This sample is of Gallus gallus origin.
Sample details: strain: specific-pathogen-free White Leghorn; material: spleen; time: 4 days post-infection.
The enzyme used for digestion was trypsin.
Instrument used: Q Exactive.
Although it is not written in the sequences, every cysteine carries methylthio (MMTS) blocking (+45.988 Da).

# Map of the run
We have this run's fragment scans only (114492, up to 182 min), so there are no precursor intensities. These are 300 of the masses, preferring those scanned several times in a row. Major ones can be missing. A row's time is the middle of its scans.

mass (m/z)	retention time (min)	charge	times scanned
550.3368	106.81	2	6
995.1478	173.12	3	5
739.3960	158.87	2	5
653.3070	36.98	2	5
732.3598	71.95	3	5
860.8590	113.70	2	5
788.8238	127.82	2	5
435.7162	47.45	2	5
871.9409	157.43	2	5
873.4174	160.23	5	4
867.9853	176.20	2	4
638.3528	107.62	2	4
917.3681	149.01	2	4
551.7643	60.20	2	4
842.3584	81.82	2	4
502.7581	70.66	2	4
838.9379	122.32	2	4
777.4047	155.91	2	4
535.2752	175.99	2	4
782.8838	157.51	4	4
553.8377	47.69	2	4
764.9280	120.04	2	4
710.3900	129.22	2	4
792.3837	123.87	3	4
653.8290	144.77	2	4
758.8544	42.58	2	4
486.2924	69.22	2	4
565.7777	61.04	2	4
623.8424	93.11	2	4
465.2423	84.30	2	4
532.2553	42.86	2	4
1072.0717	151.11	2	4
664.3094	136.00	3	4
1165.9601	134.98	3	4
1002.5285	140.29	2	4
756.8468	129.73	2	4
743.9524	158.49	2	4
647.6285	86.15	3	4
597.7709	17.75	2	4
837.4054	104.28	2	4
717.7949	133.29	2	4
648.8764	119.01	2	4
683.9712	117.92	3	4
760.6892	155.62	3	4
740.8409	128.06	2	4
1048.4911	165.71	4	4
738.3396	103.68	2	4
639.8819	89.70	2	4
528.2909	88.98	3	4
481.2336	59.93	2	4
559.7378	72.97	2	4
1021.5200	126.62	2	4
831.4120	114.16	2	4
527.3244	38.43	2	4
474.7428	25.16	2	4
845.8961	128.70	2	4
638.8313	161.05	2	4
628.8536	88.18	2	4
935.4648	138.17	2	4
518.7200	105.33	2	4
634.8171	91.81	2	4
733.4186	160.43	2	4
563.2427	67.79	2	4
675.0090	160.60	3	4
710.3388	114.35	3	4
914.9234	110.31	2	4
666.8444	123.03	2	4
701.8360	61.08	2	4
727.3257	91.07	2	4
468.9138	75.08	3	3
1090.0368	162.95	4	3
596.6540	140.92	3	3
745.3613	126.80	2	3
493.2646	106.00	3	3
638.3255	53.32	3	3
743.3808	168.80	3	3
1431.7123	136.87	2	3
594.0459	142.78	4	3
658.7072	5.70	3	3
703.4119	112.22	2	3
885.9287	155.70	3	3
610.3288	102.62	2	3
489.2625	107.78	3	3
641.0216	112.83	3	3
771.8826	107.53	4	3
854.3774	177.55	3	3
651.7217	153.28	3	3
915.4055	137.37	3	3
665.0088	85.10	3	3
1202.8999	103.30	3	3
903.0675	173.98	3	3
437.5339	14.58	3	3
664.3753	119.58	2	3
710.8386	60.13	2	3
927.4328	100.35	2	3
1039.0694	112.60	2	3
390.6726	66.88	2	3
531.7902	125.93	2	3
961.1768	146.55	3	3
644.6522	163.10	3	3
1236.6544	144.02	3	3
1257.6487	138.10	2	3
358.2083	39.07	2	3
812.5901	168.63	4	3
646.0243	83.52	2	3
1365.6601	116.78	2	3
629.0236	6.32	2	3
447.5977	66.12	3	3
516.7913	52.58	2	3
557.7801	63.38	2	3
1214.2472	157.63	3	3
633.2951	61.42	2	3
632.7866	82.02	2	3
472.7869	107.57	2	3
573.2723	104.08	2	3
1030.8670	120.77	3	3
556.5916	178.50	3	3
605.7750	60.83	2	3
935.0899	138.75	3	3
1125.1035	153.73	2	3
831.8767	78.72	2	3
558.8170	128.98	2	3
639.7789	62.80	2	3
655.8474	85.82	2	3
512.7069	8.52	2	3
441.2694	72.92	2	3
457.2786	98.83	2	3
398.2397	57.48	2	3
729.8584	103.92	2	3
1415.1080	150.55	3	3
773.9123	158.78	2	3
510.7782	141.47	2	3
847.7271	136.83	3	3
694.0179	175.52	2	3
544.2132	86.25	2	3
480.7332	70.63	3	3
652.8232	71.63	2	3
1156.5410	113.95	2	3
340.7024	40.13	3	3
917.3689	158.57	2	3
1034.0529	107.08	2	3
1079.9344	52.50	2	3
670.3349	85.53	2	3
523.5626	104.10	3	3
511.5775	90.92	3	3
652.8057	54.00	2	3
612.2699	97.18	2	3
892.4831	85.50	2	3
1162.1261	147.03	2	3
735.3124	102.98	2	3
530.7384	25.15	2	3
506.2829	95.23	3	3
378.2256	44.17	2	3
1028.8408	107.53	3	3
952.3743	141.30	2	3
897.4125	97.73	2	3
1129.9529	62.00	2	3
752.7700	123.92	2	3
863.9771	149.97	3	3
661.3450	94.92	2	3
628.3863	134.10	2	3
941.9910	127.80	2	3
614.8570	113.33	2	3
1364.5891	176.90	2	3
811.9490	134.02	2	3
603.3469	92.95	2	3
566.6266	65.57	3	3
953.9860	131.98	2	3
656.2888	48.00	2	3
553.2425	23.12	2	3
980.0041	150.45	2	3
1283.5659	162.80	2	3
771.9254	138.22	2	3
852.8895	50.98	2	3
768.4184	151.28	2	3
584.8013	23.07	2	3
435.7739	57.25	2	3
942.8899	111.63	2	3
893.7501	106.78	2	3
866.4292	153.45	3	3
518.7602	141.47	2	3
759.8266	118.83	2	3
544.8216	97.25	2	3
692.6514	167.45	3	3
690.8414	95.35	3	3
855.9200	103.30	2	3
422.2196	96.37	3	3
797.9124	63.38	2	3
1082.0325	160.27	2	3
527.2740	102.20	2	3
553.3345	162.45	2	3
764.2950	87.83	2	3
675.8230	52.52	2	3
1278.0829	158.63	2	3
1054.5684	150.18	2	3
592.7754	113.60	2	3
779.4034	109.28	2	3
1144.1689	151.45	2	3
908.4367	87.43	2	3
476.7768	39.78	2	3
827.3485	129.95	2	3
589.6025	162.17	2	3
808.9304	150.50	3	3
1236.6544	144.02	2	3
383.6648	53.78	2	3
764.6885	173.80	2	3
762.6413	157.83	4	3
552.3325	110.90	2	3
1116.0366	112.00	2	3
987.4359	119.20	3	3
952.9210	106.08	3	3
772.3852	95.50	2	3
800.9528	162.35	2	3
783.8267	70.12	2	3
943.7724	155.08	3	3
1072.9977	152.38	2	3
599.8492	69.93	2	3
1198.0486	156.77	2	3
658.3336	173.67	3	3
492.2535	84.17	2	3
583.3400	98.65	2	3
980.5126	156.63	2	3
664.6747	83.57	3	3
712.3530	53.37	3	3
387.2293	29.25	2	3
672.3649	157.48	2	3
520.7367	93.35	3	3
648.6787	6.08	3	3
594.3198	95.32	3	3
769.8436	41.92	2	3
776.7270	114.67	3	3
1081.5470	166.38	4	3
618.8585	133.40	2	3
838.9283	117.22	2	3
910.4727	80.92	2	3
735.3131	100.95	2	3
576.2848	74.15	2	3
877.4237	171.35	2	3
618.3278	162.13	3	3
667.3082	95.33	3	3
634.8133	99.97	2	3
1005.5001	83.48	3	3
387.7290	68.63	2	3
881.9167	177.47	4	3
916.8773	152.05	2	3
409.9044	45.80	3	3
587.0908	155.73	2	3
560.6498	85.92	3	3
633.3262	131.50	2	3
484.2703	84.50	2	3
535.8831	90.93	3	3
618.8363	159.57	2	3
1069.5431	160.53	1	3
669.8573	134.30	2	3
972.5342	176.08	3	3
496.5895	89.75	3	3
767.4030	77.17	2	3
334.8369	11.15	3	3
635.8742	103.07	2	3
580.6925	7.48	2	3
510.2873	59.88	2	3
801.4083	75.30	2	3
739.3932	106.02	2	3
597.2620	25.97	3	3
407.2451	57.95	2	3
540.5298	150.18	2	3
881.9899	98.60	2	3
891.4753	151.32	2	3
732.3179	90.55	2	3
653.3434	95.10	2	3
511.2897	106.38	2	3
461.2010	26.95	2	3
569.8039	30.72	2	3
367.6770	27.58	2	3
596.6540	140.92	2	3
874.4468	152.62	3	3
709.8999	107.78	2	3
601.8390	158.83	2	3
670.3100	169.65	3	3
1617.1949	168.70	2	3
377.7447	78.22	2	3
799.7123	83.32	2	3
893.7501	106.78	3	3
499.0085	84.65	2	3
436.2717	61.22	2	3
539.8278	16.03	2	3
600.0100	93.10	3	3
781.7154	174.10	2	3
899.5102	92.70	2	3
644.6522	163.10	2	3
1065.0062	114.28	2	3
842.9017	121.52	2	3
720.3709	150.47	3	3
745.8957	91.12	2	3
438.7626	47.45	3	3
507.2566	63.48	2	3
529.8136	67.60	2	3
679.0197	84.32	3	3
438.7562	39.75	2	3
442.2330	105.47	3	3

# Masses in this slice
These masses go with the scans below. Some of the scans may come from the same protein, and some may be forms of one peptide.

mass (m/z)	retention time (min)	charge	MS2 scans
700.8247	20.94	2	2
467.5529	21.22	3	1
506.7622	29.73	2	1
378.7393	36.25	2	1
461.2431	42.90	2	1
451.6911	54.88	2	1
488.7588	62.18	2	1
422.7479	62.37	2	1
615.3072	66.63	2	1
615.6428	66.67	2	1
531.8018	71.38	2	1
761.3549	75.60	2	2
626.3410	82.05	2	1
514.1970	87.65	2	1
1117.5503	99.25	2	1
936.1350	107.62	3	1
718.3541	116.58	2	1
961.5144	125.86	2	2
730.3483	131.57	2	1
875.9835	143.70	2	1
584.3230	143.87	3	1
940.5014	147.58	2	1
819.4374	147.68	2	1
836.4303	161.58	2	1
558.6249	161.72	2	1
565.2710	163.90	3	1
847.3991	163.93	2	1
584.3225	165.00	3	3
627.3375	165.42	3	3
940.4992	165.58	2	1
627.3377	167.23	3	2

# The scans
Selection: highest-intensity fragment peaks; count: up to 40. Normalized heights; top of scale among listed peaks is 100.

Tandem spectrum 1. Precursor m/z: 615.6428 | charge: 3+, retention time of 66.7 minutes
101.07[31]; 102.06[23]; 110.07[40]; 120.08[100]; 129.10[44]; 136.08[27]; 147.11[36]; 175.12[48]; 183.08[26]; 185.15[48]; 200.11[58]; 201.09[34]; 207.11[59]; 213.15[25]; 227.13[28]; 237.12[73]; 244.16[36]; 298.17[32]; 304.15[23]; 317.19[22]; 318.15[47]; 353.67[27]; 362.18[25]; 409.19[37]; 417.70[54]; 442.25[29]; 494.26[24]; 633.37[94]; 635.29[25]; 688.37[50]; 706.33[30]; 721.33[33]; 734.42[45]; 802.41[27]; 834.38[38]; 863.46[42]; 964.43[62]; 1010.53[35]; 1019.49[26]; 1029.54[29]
Best candidate: DRHPEAQFETPYVVR picked at isotope +1
Assignment confidence: 0.99
Assigned peaks:
120.08 immonium F
633.37 y5
964.43 b8-NH3
417.70 b7++
175.12 y1
318.15 b5++
734.42 y6
863.46 y7
110.07 immonium H
834.38 b7
409.19 b3
1010.53 y8
706.33 b6
136.08 immonium Y
353.67 b6++
635.29 b5
102.06 immonium E
317.19 y5++

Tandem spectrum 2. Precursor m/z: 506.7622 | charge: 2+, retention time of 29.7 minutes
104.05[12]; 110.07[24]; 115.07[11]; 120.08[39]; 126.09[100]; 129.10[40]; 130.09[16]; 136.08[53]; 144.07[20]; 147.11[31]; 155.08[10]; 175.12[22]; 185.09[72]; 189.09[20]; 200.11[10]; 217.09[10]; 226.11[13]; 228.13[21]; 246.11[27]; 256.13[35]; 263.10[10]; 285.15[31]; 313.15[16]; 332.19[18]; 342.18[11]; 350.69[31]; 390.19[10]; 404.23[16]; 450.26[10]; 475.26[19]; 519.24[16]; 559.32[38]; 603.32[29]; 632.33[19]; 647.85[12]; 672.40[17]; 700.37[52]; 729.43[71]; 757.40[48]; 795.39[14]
Best candidate: (+42.01)-AAAGPGAAGTAR
Assignment confidence: 0.99
Assigned peaks:
185.09 b2
700.37 y8
757.40 y9
256.13 b3
350.69 y8++
603.32 y7
175.12 y1
228.13 a3
475.26 y5
404.23 y4
313.15 b4
342.18 y8-NH3++

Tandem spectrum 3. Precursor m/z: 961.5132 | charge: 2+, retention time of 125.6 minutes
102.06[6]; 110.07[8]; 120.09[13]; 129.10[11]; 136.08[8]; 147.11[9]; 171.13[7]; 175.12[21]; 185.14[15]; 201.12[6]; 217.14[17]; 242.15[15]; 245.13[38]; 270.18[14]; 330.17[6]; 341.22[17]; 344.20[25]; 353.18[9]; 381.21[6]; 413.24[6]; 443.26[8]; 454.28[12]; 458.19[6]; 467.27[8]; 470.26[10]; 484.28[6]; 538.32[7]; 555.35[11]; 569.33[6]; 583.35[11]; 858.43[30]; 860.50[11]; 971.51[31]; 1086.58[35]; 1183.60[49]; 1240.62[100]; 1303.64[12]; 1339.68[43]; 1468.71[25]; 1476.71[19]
Best candidate: VGLALEVGPDLPSAEAIDR
Assignment confidence: 0.99
Assigned peaks:
1240.62 y12
1183.60 y11
1339.68 y13
971.51 y9
858.43 y8
1468.71 y14
175.12 y1
341.22 b4
242.15 int(GLA)
270.18 b3
555.35 a6
583.35 b6
129.10 a2
413.24 int(ALEV)
102.06 immonium E

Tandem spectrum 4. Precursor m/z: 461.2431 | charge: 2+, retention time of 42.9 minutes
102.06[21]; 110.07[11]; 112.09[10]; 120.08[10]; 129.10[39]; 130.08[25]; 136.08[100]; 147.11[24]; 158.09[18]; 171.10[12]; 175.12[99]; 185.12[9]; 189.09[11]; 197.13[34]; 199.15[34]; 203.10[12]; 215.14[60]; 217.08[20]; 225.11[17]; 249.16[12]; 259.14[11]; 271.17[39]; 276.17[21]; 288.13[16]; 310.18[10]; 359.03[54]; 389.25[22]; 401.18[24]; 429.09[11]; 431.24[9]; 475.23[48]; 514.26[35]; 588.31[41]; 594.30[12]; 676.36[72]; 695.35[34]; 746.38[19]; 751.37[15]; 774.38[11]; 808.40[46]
Best candidate: LGYLANDR
Assignment confidence: 0.95
Assigned peaks:
136.08 immonium Y
175.12 y1
475.23 y4
808.40 y7
588.31 y5
158.09 y1-NH3
751.37 y6
112.09 immonium R-NH3

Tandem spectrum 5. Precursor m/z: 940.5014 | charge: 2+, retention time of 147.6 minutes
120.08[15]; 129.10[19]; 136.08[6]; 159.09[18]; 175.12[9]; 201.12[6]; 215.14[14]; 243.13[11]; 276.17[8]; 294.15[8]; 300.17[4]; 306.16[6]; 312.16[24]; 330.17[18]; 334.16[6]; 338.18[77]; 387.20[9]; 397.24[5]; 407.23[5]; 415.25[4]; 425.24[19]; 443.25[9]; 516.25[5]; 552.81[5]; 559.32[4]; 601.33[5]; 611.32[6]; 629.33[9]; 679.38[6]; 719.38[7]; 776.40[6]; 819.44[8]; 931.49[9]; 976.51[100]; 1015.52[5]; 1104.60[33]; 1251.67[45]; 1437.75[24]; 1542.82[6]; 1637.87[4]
Best candidate: EISLWFKPAELIDYR
Assignment confidence: 0.99
Assigned peaks:
976.51 y8
338.18 y2
1251.67 y10
1104.60 y9
312.16 b3-H2O
1437.75 y11
425.24 b4-H2O
330.17 b3
159.09 immonium W
120.08 immonium F
215.14 a2
243.13 b2
629.33 b5
931.49 parent-H2O++
387.20 int(SLW)
443.25 b4
175.12 y1
276.17 int(FK)
819.44 y13++
719.38 y11++
306.16 int(WF-CO)
679.38 y5
136.08 immonium Y
776.40 b6
611.32 b5-H2O
1542.82 b13
334.16 int(WF)
601.33 a5
552.81 y9++
300.17 int(LW)
415.25 a4
1637.87 y13

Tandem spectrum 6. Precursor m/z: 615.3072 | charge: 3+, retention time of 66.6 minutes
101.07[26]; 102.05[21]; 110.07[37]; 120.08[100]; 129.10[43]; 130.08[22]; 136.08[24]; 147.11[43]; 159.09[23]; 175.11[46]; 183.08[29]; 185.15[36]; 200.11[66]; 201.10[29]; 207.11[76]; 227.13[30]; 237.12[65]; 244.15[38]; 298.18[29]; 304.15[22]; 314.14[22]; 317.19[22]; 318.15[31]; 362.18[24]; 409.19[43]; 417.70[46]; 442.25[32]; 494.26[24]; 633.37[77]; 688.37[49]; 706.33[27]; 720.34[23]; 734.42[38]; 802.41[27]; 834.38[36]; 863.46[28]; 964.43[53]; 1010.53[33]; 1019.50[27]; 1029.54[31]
Best candidate: DRHPEAQFETPYVVR
Assignment confidence: 0.99
Assigned peaks:
120.08 immonium F
633.37 y5
964.43 b8-NH3
417.70 b7++
409.19 b3
734.42 y6
110.07 immonium H
834.38 b7
1010.53 y8
318.15 b5++
863.46 y7
706.33 b6
136.08 immonium Y
317.19 y5++
102.05 immonium E
Looks chimeric with: AQNLNPMVDVK [z=2] - b3 314.14, y6 688.37, y7 802.41, y9 1029.54

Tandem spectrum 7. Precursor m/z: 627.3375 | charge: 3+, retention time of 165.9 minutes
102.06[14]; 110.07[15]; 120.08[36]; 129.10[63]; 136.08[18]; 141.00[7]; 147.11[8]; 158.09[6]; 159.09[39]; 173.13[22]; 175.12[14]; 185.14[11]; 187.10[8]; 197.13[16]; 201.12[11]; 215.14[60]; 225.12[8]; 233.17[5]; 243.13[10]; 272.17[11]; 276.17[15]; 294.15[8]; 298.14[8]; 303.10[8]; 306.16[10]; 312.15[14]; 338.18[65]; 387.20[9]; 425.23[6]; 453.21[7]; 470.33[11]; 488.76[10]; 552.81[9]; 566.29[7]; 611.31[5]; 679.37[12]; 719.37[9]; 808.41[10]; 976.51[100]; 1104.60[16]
Same neutral mass as scan 5, at another charge, but 18 min later. Shared peaks include scan 5's b2, y1, y2, y5, y8, y9, y9++ and y11++.
Best candidate: EISLWFKPAELIDYR
Assignment confidence: 0.99
Assigned peaks:
976.51 y8
338.18 y2
215.14 a2
159.09 immonium W
120.08 immonium F
173.13 int(IS-CO)
136.08 immonium Y
1104.60 y9
276.17 int(FK)
102.06 a1
175.12 y1
312.15 b3-H2O
679.37 y5
201.12 int(IS)
243.13 b2
808.41 y6
488.76 y8++
552.81 y9++
387.20 int(SLW)
719.37 y11++
298.14 int(PAE)
225.12 b2-H2O
566.29 y4
453.21 y3
158.09 y1-NH3
425.23 b4-H2O
611.31 b5-H2O

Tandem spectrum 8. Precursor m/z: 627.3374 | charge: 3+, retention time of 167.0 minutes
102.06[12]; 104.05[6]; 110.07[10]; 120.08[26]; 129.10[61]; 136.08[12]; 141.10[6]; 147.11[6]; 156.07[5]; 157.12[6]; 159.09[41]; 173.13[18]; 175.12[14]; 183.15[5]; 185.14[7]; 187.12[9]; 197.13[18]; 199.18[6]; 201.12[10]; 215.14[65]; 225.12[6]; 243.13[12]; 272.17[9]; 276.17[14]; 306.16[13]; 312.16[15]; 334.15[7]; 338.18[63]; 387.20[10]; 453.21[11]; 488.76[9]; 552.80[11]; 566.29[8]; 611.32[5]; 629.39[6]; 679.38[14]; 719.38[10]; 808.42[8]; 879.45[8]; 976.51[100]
Same precursor as scan 7. The peaks in common include that scan's y3, y4, y5, y6, y8, y8++, y9++ and y11++.
Best candidate: EISLWFKPAELIDYR
Assignment confidence: 0.99
Assigned peaks:
976.51 y8
215.14 a2
338.18 y2
159.09 immonium W
120.08 immonium F
173.13 int(IS-CO)
312.16 b3-H2O
679.38 y5
276.17 int(FK)
175.12 y1
306.16 int(WF-CO)
136.08 immonium Y
102.06 a1
243.13 b2
453.21 y3
552.80 y9++
719.38 y11++
387.20 int(SLW)
201.12 int(IS)
488.76 y8++
566.29 y4
808.42 y6
879.45 y7
334.15 int(WF)
225.12 b2-H2O
611.32 b5-H2O

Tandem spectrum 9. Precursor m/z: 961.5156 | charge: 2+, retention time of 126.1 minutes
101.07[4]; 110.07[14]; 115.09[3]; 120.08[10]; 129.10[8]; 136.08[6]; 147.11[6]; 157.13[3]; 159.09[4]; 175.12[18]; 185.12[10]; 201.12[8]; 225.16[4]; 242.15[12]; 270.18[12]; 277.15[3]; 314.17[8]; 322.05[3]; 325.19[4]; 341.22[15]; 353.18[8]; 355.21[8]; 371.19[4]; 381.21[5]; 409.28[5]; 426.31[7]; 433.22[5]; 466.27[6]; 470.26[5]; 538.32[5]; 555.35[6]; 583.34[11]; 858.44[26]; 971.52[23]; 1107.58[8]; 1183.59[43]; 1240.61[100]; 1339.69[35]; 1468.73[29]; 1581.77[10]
The same precursor as scan 3. The peaks in common include scan 3's b6, y1, y8, y9, y11, y12, y13 and y14.
Best candidate: VGLALEVGPDLPSAEAIDR
Assignment confidence: 0.99
Assigned peaks:
1240.61 y12
1183.59 y11
1339.69 y13
1468.73 y14
858.44 y8
971.52 y9
175.12 y1
341.22 b4
270.18 b3
242.15 int(GLA)
583.34 b6
314.17 int(ALE)
129.10 a2
555.35 a6

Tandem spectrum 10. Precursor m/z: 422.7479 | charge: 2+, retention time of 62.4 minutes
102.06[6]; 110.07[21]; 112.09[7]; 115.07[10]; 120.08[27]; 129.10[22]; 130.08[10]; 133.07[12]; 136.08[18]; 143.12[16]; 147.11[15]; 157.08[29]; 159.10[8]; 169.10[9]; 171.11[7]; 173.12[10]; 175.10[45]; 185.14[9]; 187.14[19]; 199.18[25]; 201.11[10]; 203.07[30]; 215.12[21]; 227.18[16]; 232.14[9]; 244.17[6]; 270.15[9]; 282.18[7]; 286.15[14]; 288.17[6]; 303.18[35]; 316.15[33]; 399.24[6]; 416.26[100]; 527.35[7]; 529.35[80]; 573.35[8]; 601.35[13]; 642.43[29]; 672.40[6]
Best candidate: SDLLLAGR
Assignment confidence: 0.99
Assigned peaks:
416.26 y4
529.35 y5
303.18 y3
316.15 b3
203.07 b2
642.43 y6
199.18 int(LL-CO)
227.18 int(LL)
286.15 y3-NH3
232.14 y2
112.09 immonium R-NH3
399.24 y4-NH3

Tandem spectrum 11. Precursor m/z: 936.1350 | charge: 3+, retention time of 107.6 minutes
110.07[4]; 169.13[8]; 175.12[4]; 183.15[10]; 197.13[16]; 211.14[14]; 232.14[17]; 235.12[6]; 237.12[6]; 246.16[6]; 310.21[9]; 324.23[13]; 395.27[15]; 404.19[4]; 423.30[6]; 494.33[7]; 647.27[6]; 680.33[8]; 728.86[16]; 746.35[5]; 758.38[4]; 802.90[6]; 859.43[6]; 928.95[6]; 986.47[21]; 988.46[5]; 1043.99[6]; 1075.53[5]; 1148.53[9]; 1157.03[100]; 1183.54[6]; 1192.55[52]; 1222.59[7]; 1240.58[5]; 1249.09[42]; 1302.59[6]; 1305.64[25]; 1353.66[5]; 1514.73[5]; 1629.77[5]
Best candidate: VPLLAPEDGREDVIANEELVNEGDGR
Assignment confidence: 0.99
Assigned peaks:
1157.03 y21++
1192.55 y22++
1249.09 y23++
1305.64 y24++
986.47 y18++
232.14 y2
197.13 b2
211.14 int(PL)
324.23 int(PLL)
183.15 int(PL-CO)
310.21 b3
1148.53 y21-NH3++
494.33 b5
423.30 b4
647.27 y6
1043.99 y19++
1302.59 y12
1183.54 y22-H2O++
859.43 y8
746.35 y7
1514.73 y14
988.46 y9
1240.58 y23-NH3++
1629.77 y15
175.12 y1
404.19 y4

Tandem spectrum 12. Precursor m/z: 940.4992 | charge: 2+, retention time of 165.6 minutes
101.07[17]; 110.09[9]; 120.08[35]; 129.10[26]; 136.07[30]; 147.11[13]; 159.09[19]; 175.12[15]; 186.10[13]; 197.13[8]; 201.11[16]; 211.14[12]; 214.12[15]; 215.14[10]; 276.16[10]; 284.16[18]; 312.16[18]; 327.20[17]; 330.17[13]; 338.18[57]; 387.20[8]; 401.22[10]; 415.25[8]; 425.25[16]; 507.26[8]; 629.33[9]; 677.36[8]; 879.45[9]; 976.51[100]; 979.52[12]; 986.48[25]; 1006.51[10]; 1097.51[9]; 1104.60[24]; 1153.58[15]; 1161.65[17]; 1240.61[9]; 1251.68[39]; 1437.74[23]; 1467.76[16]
Same precursor as scan 5, but 18 min later. Shared peaks include that scan's b3, b5, y1, y2, y8, y9, y10 and y11.
Best candidate: EISLWFKPAELIDYR
Assignment confidence: 0.99
Assigned peaks:
976.51 y8
338.18 y2
1251.68 y10
120.08 immonium F
136.07 immonium Y
1104.60 y9
1437.74 y11
159.09 immonium W
312.16 b3-H2O
175.12 y1
330.17 b3
215.14 a2
629.33 b5
879.45 y7
387.20 int(SLW)

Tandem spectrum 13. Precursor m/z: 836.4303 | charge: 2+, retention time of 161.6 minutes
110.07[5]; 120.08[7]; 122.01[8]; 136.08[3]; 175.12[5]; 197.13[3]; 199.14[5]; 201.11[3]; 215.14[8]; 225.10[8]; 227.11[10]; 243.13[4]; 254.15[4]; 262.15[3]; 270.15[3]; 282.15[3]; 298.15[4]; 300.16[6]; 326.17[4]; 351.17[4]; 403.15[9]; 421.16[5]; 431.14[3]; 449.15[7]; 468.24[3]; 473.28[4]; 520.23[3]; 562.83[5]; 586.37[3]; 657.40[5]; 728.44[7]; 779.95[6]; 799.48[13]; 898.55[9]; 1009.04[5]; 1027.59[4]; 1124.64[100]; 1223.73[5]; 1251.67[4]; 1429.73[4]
Best candidate: ELGCVPEVAAALGAVAR
Assignment confidence: 0.99
Assigned peaks:
1124.64 y12
799.48 y9
898.55 y10
215.14 a2
728.44 y8
449.15 b4
300.16 b3
175.12 y1
421.16 a4
657.40 y7
562.83 y12++
326.17 int(VPE)
1027.59 y11
473.28 y5
243.13 b2
1429.73 y15
197.13 int(VP)
431.14 b4-H2O
586.37 y6
468.24 int(PEVAA)
282.15 b3-H2O

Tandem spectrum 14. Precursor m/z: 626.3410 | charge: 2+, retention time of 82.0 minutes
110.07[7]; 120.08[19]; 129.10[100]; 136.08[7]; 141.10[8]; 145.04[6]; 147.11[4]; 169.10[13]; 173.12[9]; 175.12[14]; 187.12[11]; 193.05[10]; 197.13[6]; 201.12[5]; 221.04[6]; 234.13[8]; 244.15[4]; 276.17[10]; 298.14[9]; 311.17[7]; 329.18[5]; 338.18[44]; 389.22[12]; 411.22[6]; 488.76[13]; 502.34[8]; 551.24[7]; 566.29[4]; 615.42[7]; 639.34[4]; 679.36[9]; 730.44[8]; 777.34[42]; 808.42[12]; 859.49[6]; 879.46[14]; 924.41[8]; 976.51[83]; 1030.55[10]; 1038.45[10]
Against scan 12, the neutral mass is about 628.32 Da lighter. Recurring here: that scan's y1, y2, y7 and y8.
Best candidate: FKPAELIDYR
Assignment confidence: 0.99
Assigned peaks:
976.51 y8
338.18 y2
120.08 immonium F
175.12 y1
879.46 y7
488.76 y8++
808.42 y6
276.17 b2
298.14 int(PAE)
136.08 immonium Y
411.22 int(PAEL)
639.34 int(PAELID)
566.29 y4

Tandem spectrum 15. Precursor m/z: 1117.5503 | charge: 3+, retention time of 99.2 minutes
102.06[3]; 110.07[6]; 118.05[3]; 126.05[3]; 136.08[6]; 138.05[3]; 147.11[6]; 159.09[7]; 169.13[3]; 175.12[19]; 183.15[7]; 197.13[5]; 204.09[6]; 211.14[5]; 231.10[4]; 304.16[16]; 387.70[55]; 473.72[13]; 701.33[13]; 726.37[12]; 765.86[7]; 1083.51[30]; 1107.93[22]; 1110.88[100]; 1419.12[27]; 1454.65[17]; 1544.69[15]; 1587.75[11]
Best candidate: VPLLAPEDGREDVIANEELVNEGDGRQEER picked at isotope +2
Assignment confidence: 0.60
Assigned peaks:
1110.88 parent-H2O+++
387.70 y6++
175.12 y1
1454.65 y26-H2O++
304.16 y2
473.72 y8++
701.33 y12++
1587.75 b29++
765.86 y13++
183.15 int(PL-CO)
211.14 int(PL)
197.13 b2
102.06 immonium E
169.13 a2

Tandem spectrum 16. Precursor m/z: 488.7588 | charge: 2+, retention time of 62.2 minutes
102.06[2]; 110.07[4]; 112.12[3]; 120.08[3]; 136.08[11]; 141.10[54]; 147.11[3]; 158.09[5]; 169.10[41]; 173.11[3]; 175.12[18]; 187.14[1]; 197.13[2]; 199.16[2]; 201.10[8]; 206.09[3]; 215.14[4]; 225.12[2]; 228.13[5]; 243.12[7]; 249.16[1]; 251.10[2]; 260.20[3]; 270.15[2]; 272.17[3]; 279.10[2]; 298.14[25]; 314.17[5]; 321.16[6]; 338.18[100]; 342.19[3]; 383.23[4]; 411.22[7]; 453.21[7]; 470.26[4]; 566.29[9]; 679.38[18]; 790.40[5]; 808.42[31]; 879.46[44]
Compared with scan 14, this peptide measures about 275.16 Da lighter. Recurring here: scan 14's y1, y2, y4, y6 and y7.
Best candidate: PAELIDYR
Assignment confidence: 0.99
Assigned peaks:
338.18 y2
141.10 a2
879.46 y7
169.10 b2
808.42 y6
298.14 b3
175.12 y1
679.38 y5
136.08 immonium Y
566.29 y4
411.22 b4
453.21 y3
321.16 y2-NH3
158.09 y1-NH3
314.17 int(AEL)
790.40 y6-H2O
251.10 int(DY-CO)
102.06 immonium E
270.15 a3
279.10 int(DY)

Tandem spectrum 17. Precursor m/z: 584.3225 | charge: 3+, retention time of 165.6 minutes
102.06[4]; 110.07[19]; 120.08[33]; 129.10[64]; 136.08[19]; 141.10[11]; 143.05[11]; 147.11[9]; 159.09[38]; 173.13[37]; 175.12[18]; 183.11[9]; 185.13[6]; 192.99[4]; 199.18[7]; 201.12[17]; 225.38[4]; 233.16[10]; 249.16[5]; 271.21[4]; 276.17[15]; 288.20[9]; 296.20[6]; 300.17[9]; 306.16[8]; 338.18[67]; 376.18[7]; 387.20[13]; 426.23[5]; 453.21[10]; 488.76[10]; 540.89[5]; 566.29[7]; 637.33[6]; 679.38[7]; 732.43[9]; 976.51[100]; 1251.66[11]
Against scan 12, this peptide measures about 129.04 Da lighter. Shared peaks include that scan's y1, y2, y8 and y10. Shifted by that mass: that scan's b3 to 201.12 (b2 here).
Best candidate: ISLWFKPAELIDYR
Assignment confidence: 0.99
Assigned peaks:
976.51 y8
338.18 y2
159.09 immonium W
173.13 a2
120.08 immonium F
136.08 immonium Y
175.12 y1
201.12 b2
276.17 int(FK)
387.20 int(SLW)
1251.66 y10
488.76 y8++
453.21 y3
183.11 b2-H2O
300.17 int(LW)
679.38 y5
566.29 y4
296.20 b3-H2O
426.23 int(KPAE)
102.06 immonium E

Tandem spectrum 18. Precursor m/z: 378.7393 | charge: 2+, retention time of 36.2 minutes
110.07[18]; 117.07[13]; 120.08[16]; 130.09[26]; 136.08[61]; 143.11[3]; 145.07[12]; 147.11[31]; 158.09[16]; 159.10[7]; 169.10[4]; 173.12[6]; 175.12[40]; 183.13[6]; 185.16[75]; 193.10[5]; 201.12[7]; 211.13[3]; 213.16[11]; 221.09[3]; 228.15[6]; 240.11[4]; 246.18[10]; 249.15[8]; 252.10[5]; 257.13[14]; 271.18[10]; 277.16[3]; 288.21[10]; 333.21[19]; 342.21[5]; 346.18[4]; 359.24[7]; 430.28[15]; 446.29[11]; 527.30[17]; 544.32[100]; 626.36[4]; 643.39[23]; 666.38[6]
Best candidate: LVNAALR
Assignment confidence: 0.99
Assigned peaks:
544.32 y5
185.16 a2
175.12 y1
643.39 y6
527.30 y5-NH3
158.09 y1-NH3
430.28 y4
213.16 b2
271.18 y2-NH3
359.24 y3
626.36 y6-NH3

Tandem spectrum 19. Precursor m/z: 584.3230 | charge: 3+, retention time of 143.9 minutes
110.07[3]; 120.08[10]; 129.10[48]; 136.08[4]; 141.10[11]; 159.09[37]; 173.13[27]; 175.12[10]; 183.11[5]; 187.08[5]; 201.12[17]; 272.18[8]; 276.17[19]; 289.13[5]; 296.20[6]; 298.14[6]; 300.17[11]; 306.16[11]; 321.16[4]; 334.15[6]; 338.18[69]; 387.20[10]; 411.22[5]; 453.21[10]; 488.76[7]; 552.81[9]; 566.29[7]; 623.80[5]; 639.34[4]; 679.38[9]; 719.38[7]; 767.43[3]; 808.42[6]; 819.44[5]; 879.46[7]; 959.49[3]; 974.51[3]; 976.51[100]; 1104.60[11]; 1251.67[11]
The same precursor as scan 17, but 22 min earlier. Shared peaks include scan 17's y1, y2, y3, y4, y5, y8, y8++ and y10.
Best candidate: ISLWFKPAELIDYR
Assignment confidence: 0.99
Assigned peaks:
976.51 y8
338.18 y2
159.09 immonium W
173.13 a2
276.17 int(FK)
201.12 b2
1104.60 y9
1251.67 y10
306.16 int(WF-CO)
300.17 int(LW)
175.12 y1
387.20 int(SLW)
120.08 immonium F
453.21 y3
552.81 y9++
679.38 y5
272.18 int(LW-CO)
488.76 y8++
566.29 y4
879.46 y7
719.38 y11++
298.14 int(PAE)
296.20 b3-H2O
334.15 int(WF)
808.42 y6
411.22 int(PAEL)
183.11 b2-H2O
819.44 y13++
136.08 immonium Y
639.34 int(PAELID)
321.16 y2-NH3

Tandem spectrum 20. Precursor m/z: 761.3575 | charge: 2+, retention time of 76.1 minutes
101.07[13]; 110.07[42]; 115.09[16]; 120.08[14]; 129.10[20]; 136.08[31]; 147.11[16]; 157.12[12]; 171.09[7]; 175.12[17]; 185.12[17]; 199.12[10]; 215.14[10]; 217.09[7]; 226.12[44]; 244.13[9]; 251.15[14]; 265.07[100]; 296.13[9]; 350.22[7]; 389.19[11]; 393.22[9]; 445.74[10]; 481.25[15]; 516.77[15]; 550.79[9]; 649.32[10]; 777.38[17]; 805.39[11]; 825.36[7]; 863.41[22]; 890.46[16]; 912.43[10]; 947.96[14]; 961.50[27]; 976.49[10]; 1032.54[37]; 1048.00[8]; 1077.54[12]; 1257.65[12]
Best candidate: LHNFHQLAAPQPC
Assignment confidence: 0.99
Assigned peaks:
265.07 y2
226.12 int(PQ)
110.07 immonium H
1032.54 b9
961.50 b8
777.38 b6
890.46 b7
481.25 b8++
516.77 b9++
120.08 immonium F
251.15 b2
101.07 immonium Q
1257.65 b11
389.19 b6++
445.74 b7++
649.32 b5

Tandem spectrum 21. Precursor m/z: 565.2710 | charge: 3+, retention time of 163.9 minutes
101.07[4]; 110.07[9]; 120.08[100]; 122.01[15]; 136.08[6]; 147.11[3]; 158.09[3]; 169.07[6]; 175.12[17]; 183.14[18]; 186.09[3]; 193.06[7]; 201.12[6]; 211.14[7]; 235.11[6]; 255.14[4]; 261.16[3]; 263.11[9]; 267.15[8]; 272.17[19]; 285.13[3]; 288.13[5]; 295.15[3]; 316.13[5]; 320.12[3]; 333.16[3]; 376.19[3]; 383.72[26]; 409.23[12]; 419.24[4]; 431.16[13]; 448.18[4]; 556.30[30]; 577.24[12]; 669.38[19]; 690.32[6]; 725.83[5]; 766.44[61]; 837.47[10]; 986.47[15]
Best candidate: QGFDFLCAPLFHPR
Assignment confidence: 0.99
Assigned peaks:
120.08 immonium F
766.44 y6
556.30 y4
383.72 y6++
272.17 y2
669.38 y5
175.12 y1
986.47 y8
431.16 b4-NH3
577.24 b5-H2O
409.23 y3
837.47 y7
110.07 immonium H
211.14 int(PL)
690.32 b6-H2O
316.13 b3-NH3
419.24 y7++
448.18 b4
255.14 y2-NH3
101.07 a1
186.09 b2
333.16 b3
261.16 int(FL)
376.19 int(DFL)
158.09 a2
285.13 int(FH)
320.12 int(GFD)

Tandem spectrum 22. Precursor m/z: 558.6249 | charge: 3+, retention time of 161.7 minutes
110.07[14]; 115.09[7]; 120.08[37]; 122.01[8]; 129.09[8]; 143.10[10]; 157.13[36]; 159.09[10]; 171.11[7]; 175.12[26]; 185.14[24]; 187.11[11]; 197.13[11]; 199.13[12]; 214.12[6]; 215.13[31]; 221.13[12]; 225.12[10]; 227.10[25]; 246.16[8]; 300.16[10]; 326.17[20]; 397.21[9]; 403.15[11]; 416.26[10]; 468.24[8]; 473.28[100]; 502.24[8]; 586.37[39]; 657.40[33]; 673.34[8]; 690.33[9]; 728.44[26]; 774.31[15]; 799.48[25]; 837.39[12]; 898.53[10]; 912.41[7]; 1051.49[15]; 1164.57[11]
Best candidate: ELGCVPEVAAALGAVAR picked at isotope +2
Assignment confidence: 0.99
Assigned peaks:
473.28 y5
586.37 y6
657.40 y7
175.12 y1
728.44 y8
227.10 int(PE)
799.48 y9
326.17 int(VPE)
774.31 b7
197.13 int(VP)
225.12 b2-H2O
416.26 y4
898.53 y10
300.16 b3
397.21 int(PEVA)
468.24 int(PEVAA)
246.16 y2
171.11 int(LG)

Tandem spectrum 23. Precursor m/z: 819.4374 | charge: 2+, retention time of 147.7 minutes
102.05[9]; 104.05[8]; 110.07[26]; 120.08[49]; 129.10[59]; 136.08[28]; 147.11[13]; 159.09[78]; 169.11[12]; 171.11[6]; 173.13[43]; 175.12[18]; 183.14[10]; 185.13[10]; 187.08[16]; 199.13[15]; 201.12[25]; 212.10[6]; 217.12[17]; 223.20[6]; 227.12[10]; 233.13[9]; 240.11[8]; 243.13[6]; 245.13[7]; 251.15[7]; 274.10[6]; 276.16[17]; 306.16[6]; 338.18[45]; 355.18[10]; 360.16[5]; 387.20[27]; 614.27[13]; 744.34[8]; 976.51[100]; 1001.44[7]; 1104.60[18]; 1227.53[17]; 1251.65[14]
Compared with scan 17, the neutral mass is about 113.09 Da lighter. Recurring here: scan 17's y1, y2, y8 and y10.
Best candidate: SLWFKPAELIDYR
Assignment confidence: 0.99
Assigned peaks:
976.51 y8
159.09 immonium W
120.08 immonium F
338.18 y2
173.13 a2
136.08 immonium Y
387.20 b3
201.12 b2
1104.60 y9
175.12 y1
1251.65 y10
102.05 immonium E
243.13 int(EL)

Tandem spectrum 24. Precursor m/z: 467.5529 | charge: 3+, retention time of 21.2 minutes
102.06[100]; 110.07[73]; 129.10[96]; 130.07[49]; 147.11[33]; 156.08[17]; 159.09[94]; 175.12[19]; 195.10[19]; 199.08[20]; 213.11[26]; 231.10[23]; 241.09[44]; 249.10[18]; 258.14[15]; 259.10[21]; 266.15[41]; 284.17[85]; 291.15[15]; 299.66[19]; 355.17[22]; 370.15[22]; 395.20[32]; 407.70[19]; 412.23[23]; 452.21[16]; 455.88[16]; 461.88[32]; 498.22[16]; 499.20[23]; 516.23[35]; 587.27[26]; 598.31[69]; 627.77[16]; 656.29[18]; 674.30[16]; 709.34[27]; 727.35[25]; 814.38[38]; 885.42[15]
Best candidate: KEEEASEWQHK
Assignment confidence: 0.99
Assigned peaks:
102.06 immonium E
159.09 immonium W
284.17 y2
110.07 immonium H
598.31 y4
814.38 y6
516.23 b4
147.11 y1
395.20 y3-NH3
461.88 parent-NH3+++
709.34 y5-H2O
587.27 b5
727.35 y5
412.23 y3
499.20 b4-NH3
355.17 y5-H2O++
407.70 y6++
299.66 y4++
656.29 b6-H2O
498.22 b4-H2O
452.21 int(WQH)
674.30 b6
627.77 b10++
291.15 y4-NH3++
885.42 y7

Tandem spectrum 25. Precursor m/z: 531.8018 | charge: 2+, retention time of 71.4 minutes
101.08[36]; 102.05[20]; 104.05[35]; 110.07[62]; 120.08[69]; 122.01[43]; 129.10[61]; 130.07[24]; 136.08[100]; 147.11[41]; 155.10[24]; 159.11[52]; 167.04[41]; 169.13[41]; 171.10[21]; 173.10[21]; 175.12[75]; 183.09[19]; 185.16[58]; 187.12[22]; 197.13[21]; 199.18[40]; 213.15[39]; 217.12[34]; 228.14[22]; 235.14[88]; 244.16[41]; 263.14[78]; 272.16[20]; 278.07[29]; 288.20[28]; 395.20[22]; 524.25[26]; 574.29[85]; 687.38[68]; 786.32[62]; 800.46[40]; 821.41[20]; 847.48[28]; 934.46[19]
Best candidate: VYLLGSTPGR
Assignment confidence: 0.90
Assigned peaks:
136.08 immonium Y
574.29 y6
263.14 b2
687.38 y7
800.46 y8

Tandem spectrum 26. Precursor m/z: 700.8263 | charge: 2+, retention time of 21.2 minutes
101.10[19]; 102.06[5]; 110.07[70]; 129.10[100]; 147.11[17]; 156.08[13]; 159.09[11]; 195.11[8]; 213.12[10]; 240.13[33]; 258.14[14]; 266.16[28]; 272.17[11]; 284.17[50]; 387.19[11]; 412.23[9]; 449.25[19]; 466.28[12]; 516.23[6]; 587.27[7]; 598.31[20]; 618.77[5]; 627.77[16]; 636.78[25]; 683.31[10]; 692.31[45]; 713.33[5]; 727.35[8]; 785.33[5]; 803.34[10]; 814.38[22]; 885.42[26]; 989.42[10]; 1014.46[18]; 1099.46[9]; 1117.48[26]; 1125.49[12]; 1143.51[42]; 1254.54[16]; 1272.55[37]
The same neutral mass as scan 24, in a different charge state and at about the same time. The peaks in common include scan 24's b10++, y1, y2, y3, y4, y5, y6 and y7.
Best candidate: KEEEASEWQHK
Assignment confidence: 0.99
Assigned peaks:
129.10 y1-H2O
110.07 immonium H
284.17 y2
692.31 parent-NH3++
1143.51 y9
1272.55 y10
240.13 b2-H2O
1117.48 b9
885.42 y7
636.78 y10++
814.38 y6
598.31 y4
1014.46 y8
147.11 y1
627.77 b10++
1254.54 b10
258.14 b2
1125.49 y9-H2O
387.19 b3
159.09 immonium W
803.34 b7
989.42 b8
412.23 y3
1099.46 b9-H2O
727.35 y5
587.27 b5
516.23 b4
618.77 b10-H2O++
785.33 b7-H2O

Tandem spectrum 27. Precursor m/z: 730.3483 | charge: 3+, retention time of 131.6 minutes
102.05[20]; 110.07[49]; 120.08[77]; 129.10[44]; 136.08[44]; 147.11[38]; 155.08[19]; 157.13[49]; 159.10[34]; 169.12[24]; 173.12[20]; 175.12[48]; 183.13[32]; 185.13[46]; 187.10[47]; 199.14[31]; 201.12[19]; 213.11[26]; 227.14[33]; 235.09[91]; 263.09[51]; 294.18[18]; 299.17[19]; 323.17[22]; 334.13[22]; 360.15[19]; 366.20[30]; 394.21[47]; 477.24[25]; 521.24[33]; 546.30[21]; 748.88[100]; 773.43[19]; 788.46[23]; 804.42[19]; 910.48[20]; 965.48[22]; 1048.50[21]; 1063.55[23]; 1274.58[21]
Best candidate: PGPAAPGPGPDPEESYDFLFK picked at isotope +1
Assignment confidence: 0.90
Assigned peaks:
120.08 immonium F
394.21 b5
136.08 immonium Y
129.10 y1-H2O
147.11 y1
521.24 int(PGPGPD)
323.17 b4
1274.58 y10
1048.50 y8
155.08 b2
294.18 y2

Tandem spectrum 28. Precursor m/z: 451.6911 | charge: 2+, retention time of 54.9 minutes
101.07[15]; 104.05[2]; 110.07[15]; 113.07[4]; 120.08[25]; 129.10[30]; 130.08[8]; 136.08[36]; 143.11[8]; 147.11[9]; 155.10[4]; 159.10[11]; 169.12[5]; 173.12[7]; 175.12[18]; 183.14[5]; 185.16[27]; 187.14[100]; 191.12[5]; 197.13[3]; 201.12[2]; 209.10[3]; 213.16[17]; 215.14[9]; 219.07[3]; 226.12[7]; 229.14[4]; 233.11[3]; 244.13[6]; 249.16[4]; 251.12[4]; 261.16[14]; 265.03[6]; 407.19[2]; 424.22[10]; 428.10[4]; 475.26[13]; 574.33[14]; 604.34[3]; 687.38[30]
Best candidate: TLCDYNK
Assignment confidence: 0.35
Assigned peaks:
187.14 a2
136.08 immonium Y
261.16 y2
424.22 y3
147.11 y1
215.14 b2
244.13 y2-NH3
428.10 int(CDY)
197.13 b2-H2O
407.19 y3-NH3

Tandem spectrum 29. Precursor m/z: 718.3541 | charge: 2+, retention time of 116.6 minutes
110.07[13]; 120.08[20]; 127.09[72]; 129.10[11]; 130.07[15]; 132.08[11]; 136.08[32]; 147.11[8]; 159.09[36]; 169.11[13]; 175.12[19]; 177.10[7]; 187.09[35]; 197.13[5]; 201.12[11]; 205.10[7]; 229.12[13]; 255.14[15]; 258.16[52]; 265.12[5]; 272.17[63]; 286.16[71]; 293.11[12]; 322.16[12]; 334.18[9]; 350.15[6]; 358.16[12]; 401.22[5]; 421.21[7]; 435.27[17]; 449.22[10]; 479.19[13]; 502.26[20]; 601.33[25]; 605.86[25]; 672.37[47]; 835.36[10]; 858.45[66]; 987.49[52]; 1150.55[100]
Best candidate: VWYEWAVTEPR
Assignment confidence: 0.99
Assigned peaks:
1150.55 y9
286.16 b2
858.45 y7
272.17 y2
987.49 y8
258.16 a2
672.37 y6
159.09 immonium W
136.08 immonium Y
601.33 y5
502.26 y4
175.12 y1
255.14 y2-NH3
479.19 int(WYE)
293.11 int(YE)
449.22 b3
350.15 int(WY)
401.22 y3
265.12 int(YE-CO)

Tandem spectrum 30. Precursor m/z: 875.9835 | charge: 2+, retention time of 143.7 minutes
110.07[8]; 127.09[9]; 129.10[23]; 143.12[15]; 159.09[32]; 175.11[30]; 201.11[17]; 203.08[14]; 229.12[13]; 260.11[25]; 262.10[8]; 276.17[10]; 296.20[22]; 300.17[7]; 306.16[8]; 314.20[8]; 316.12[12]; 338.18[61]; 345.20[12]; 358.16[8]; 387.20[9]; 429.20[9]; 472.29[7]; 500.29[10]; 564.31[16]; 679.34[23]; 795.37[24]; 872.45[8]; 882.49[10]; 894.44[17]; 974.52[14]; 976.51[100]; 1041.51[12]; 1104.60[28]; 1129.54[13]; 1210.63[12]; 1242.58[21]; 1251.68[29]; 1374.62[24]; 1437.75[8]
The same neutral mass as scan 19, at another charge and at about the same time. Recurring here: scan 19's y2, y8, y9 and y10.
Best candidate: ISLWFKPAELIDYR
Assignment confidence: 0.90
Assigned peaks:
976.51 y8
338.18 y2
159.09 immonium W
1251.68 y10
1104.60 y9
296.20 b3-H2O
229.12 int(ID)
276.17 int(FK)
500.29 b4
387.20 int(SLW)
1437.75 y11
472.29 a4
300.17 int(LW)

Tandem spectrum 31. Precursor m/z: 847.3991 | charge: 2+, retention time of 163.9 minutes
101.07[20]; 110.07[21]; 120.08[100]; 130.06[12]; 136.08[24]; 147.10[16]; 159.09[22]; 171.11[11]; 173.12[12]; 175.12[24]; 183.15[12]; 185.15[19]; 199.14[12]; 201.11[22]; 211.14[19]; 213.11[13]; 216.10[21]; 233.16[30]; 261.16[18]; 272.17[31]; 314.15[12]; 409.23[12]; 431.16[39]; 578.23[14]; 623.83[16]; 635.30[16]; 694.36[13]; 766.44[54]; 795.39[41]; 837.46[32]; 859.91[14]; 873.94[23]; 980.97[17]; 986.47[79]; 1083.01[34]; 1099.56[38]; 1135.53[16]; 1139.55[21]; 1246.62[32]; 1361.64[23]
Same neutral mass as scan 21, in a different charge state and at about the same time. The peaks in common include that scan's y1, y2, y3, y6, y7 and y8.
Best candidate: QGFDFLCAPLFHPR
Assignment confidence: 0.99
Assigned peaks:
120.08 immonium F
986.47 y8
766.44 y6
431.16 b4-NH3
1099.56 y9
1246.62 y10
837.46 y7
272.17 y2
233.16 int(FL-CO)
175.12 y1
1361.64 y11
110.07 immonium H
101.07 a1
211.14 int(PL)
261.16 int(FL)
578.23 b5-NH3
183.15 int(PL-CO)
409.23 y3

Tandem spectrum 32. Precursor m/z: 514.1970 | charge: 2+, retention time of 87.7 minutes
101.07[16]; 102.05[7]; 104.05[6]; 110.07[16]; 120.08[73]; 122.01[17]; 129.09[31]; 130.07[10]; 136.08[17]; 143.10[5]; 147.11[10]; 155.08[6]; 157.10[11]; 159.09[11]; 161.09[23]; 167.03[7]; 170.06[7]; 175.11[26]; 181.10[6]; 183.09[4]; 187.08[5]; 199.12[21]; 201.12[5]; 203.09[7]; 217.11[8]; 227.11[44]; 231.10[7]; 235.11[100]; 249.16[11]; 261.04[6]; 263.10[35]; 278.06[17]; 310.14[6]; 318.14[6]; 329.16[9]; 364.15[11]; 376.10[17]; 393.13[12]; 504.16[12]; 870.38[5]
Best candidate: unknown

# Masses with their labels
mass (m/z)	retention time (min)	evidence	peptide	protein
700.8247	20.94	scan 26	KEEEASEWQHK	RDX
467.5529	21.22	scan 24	KEEEASEWQHK	RDX
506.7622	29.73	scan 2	(+42.01)-AAAGPGAAGTAR	PRMT5
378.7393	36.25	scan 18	LVNAALR	PRMT5
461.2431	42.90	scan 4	LGYLANDR	RDX
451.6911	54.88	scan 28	TLCDYNK (only a guess)	PRMT5, if the peptide is right
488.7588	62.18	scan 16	PAELIDYR	Nucleoside diphosphate kinase (O57535)
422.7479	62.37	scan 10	SDLLLAGR	PRMT5
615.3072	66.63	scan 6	DRHPEAQFETPYVVR	PRMT5
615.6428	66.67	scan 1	DRHPEAQFETPYVVR picked at isotope +1	PRMT5
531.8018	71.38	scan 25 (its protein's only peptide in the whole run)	VYLLGSTPGR	TDP1 (rests on one peptide)
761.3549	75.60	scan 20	LHNFHQLAAPQPC	PRMT5
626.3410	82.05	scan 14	FKPAELIDYR	Nucleoside diphosphate kinase (O57535)
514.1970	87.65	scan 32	not assigned	-
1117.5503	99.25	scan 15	VPLLAPEDGREDVIANEELVNEGDGRQEER picked at isotope +2 (uncertain)	PRMT5, if the peptide is right
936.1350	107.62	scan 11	VPLLAPEDGREDVIANEELVNEGDGR	PRMT5
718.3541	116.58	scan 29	VWYEWAVTEPR	PRMT5
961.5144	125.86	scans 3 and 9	VGLALEVGPDLPSAEAIDR	PRMT5
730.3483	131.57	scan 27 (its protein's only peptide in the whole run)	PGPAAPGPGPDPEESYDFLFK picked at isotope +1	RAB43 (rests on one peptide)
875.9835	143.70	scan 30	ISLWFKPAELIDYR	Nucleoside diphosphate kinase (O57535)
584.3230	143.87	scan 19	ISLWFKPAELIDYR	Nucleoside diphosphate kinase (O57535)
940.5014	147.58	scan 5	EISLWFKPAELIDYR	Nucleoside diphosphate kinase (O57535)
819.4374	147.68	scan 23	SLWFKPAELIDYR	Nucleoside diphosphate kinase (O57535)
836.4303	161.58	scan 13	ELGCVPEVAAALGAVAR	PRMT5
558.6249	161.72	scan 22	ELGCVPEVAAALGAVAR picked at isotope +2	PRMT5
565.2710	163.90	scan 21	QGFDFLCAPLFHPR	PRMT5
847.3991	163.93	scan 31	QGFDFLCAPLFHPR	PRMT5
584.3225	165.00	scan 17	ISLWFKPAELIDYR	Nucleoside diphosphate kinase (O57535)
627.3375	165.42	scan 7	EISLWFKPAELIDYR	Nucleoside diphosphate kinase (O57535)
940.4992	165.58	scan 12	EISLWFKPAELIDYR	Nucleoside diphosphate kinase (O57535)
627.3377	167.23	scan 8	EISLWFKPAELIDYR	Nucleoside diphosphate kinase (O57535)

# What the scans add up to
- Scans 1, 2, 3, 6, 9, 10, 11, 13, 18, 20, 21, 22, 29 and 31: 10 peptides of Protein arginine N-methyltransferase 5 (PRMT5, A0A8V0XMM6). These scans cover residues 100-111, 117-147, 167-174, 253-278, 300-318, 469-475, 602-629 and 722-732 of its 748 residues. Scans 15 and 28 may belong here too.
- Scans 4, 24 and 26: 2 peptides of Radixin (RDX, Q9PU45). These scans cover residues 144-151 and 438-448 of its 583 residues.
- Scans 5, 7, 8, 12, 14, 16, 17, 19, 23 and 30: 5 peptides of Nucleoside diphosphate kinase (O57535). These scans cover residues 130-144 of its 153 residues.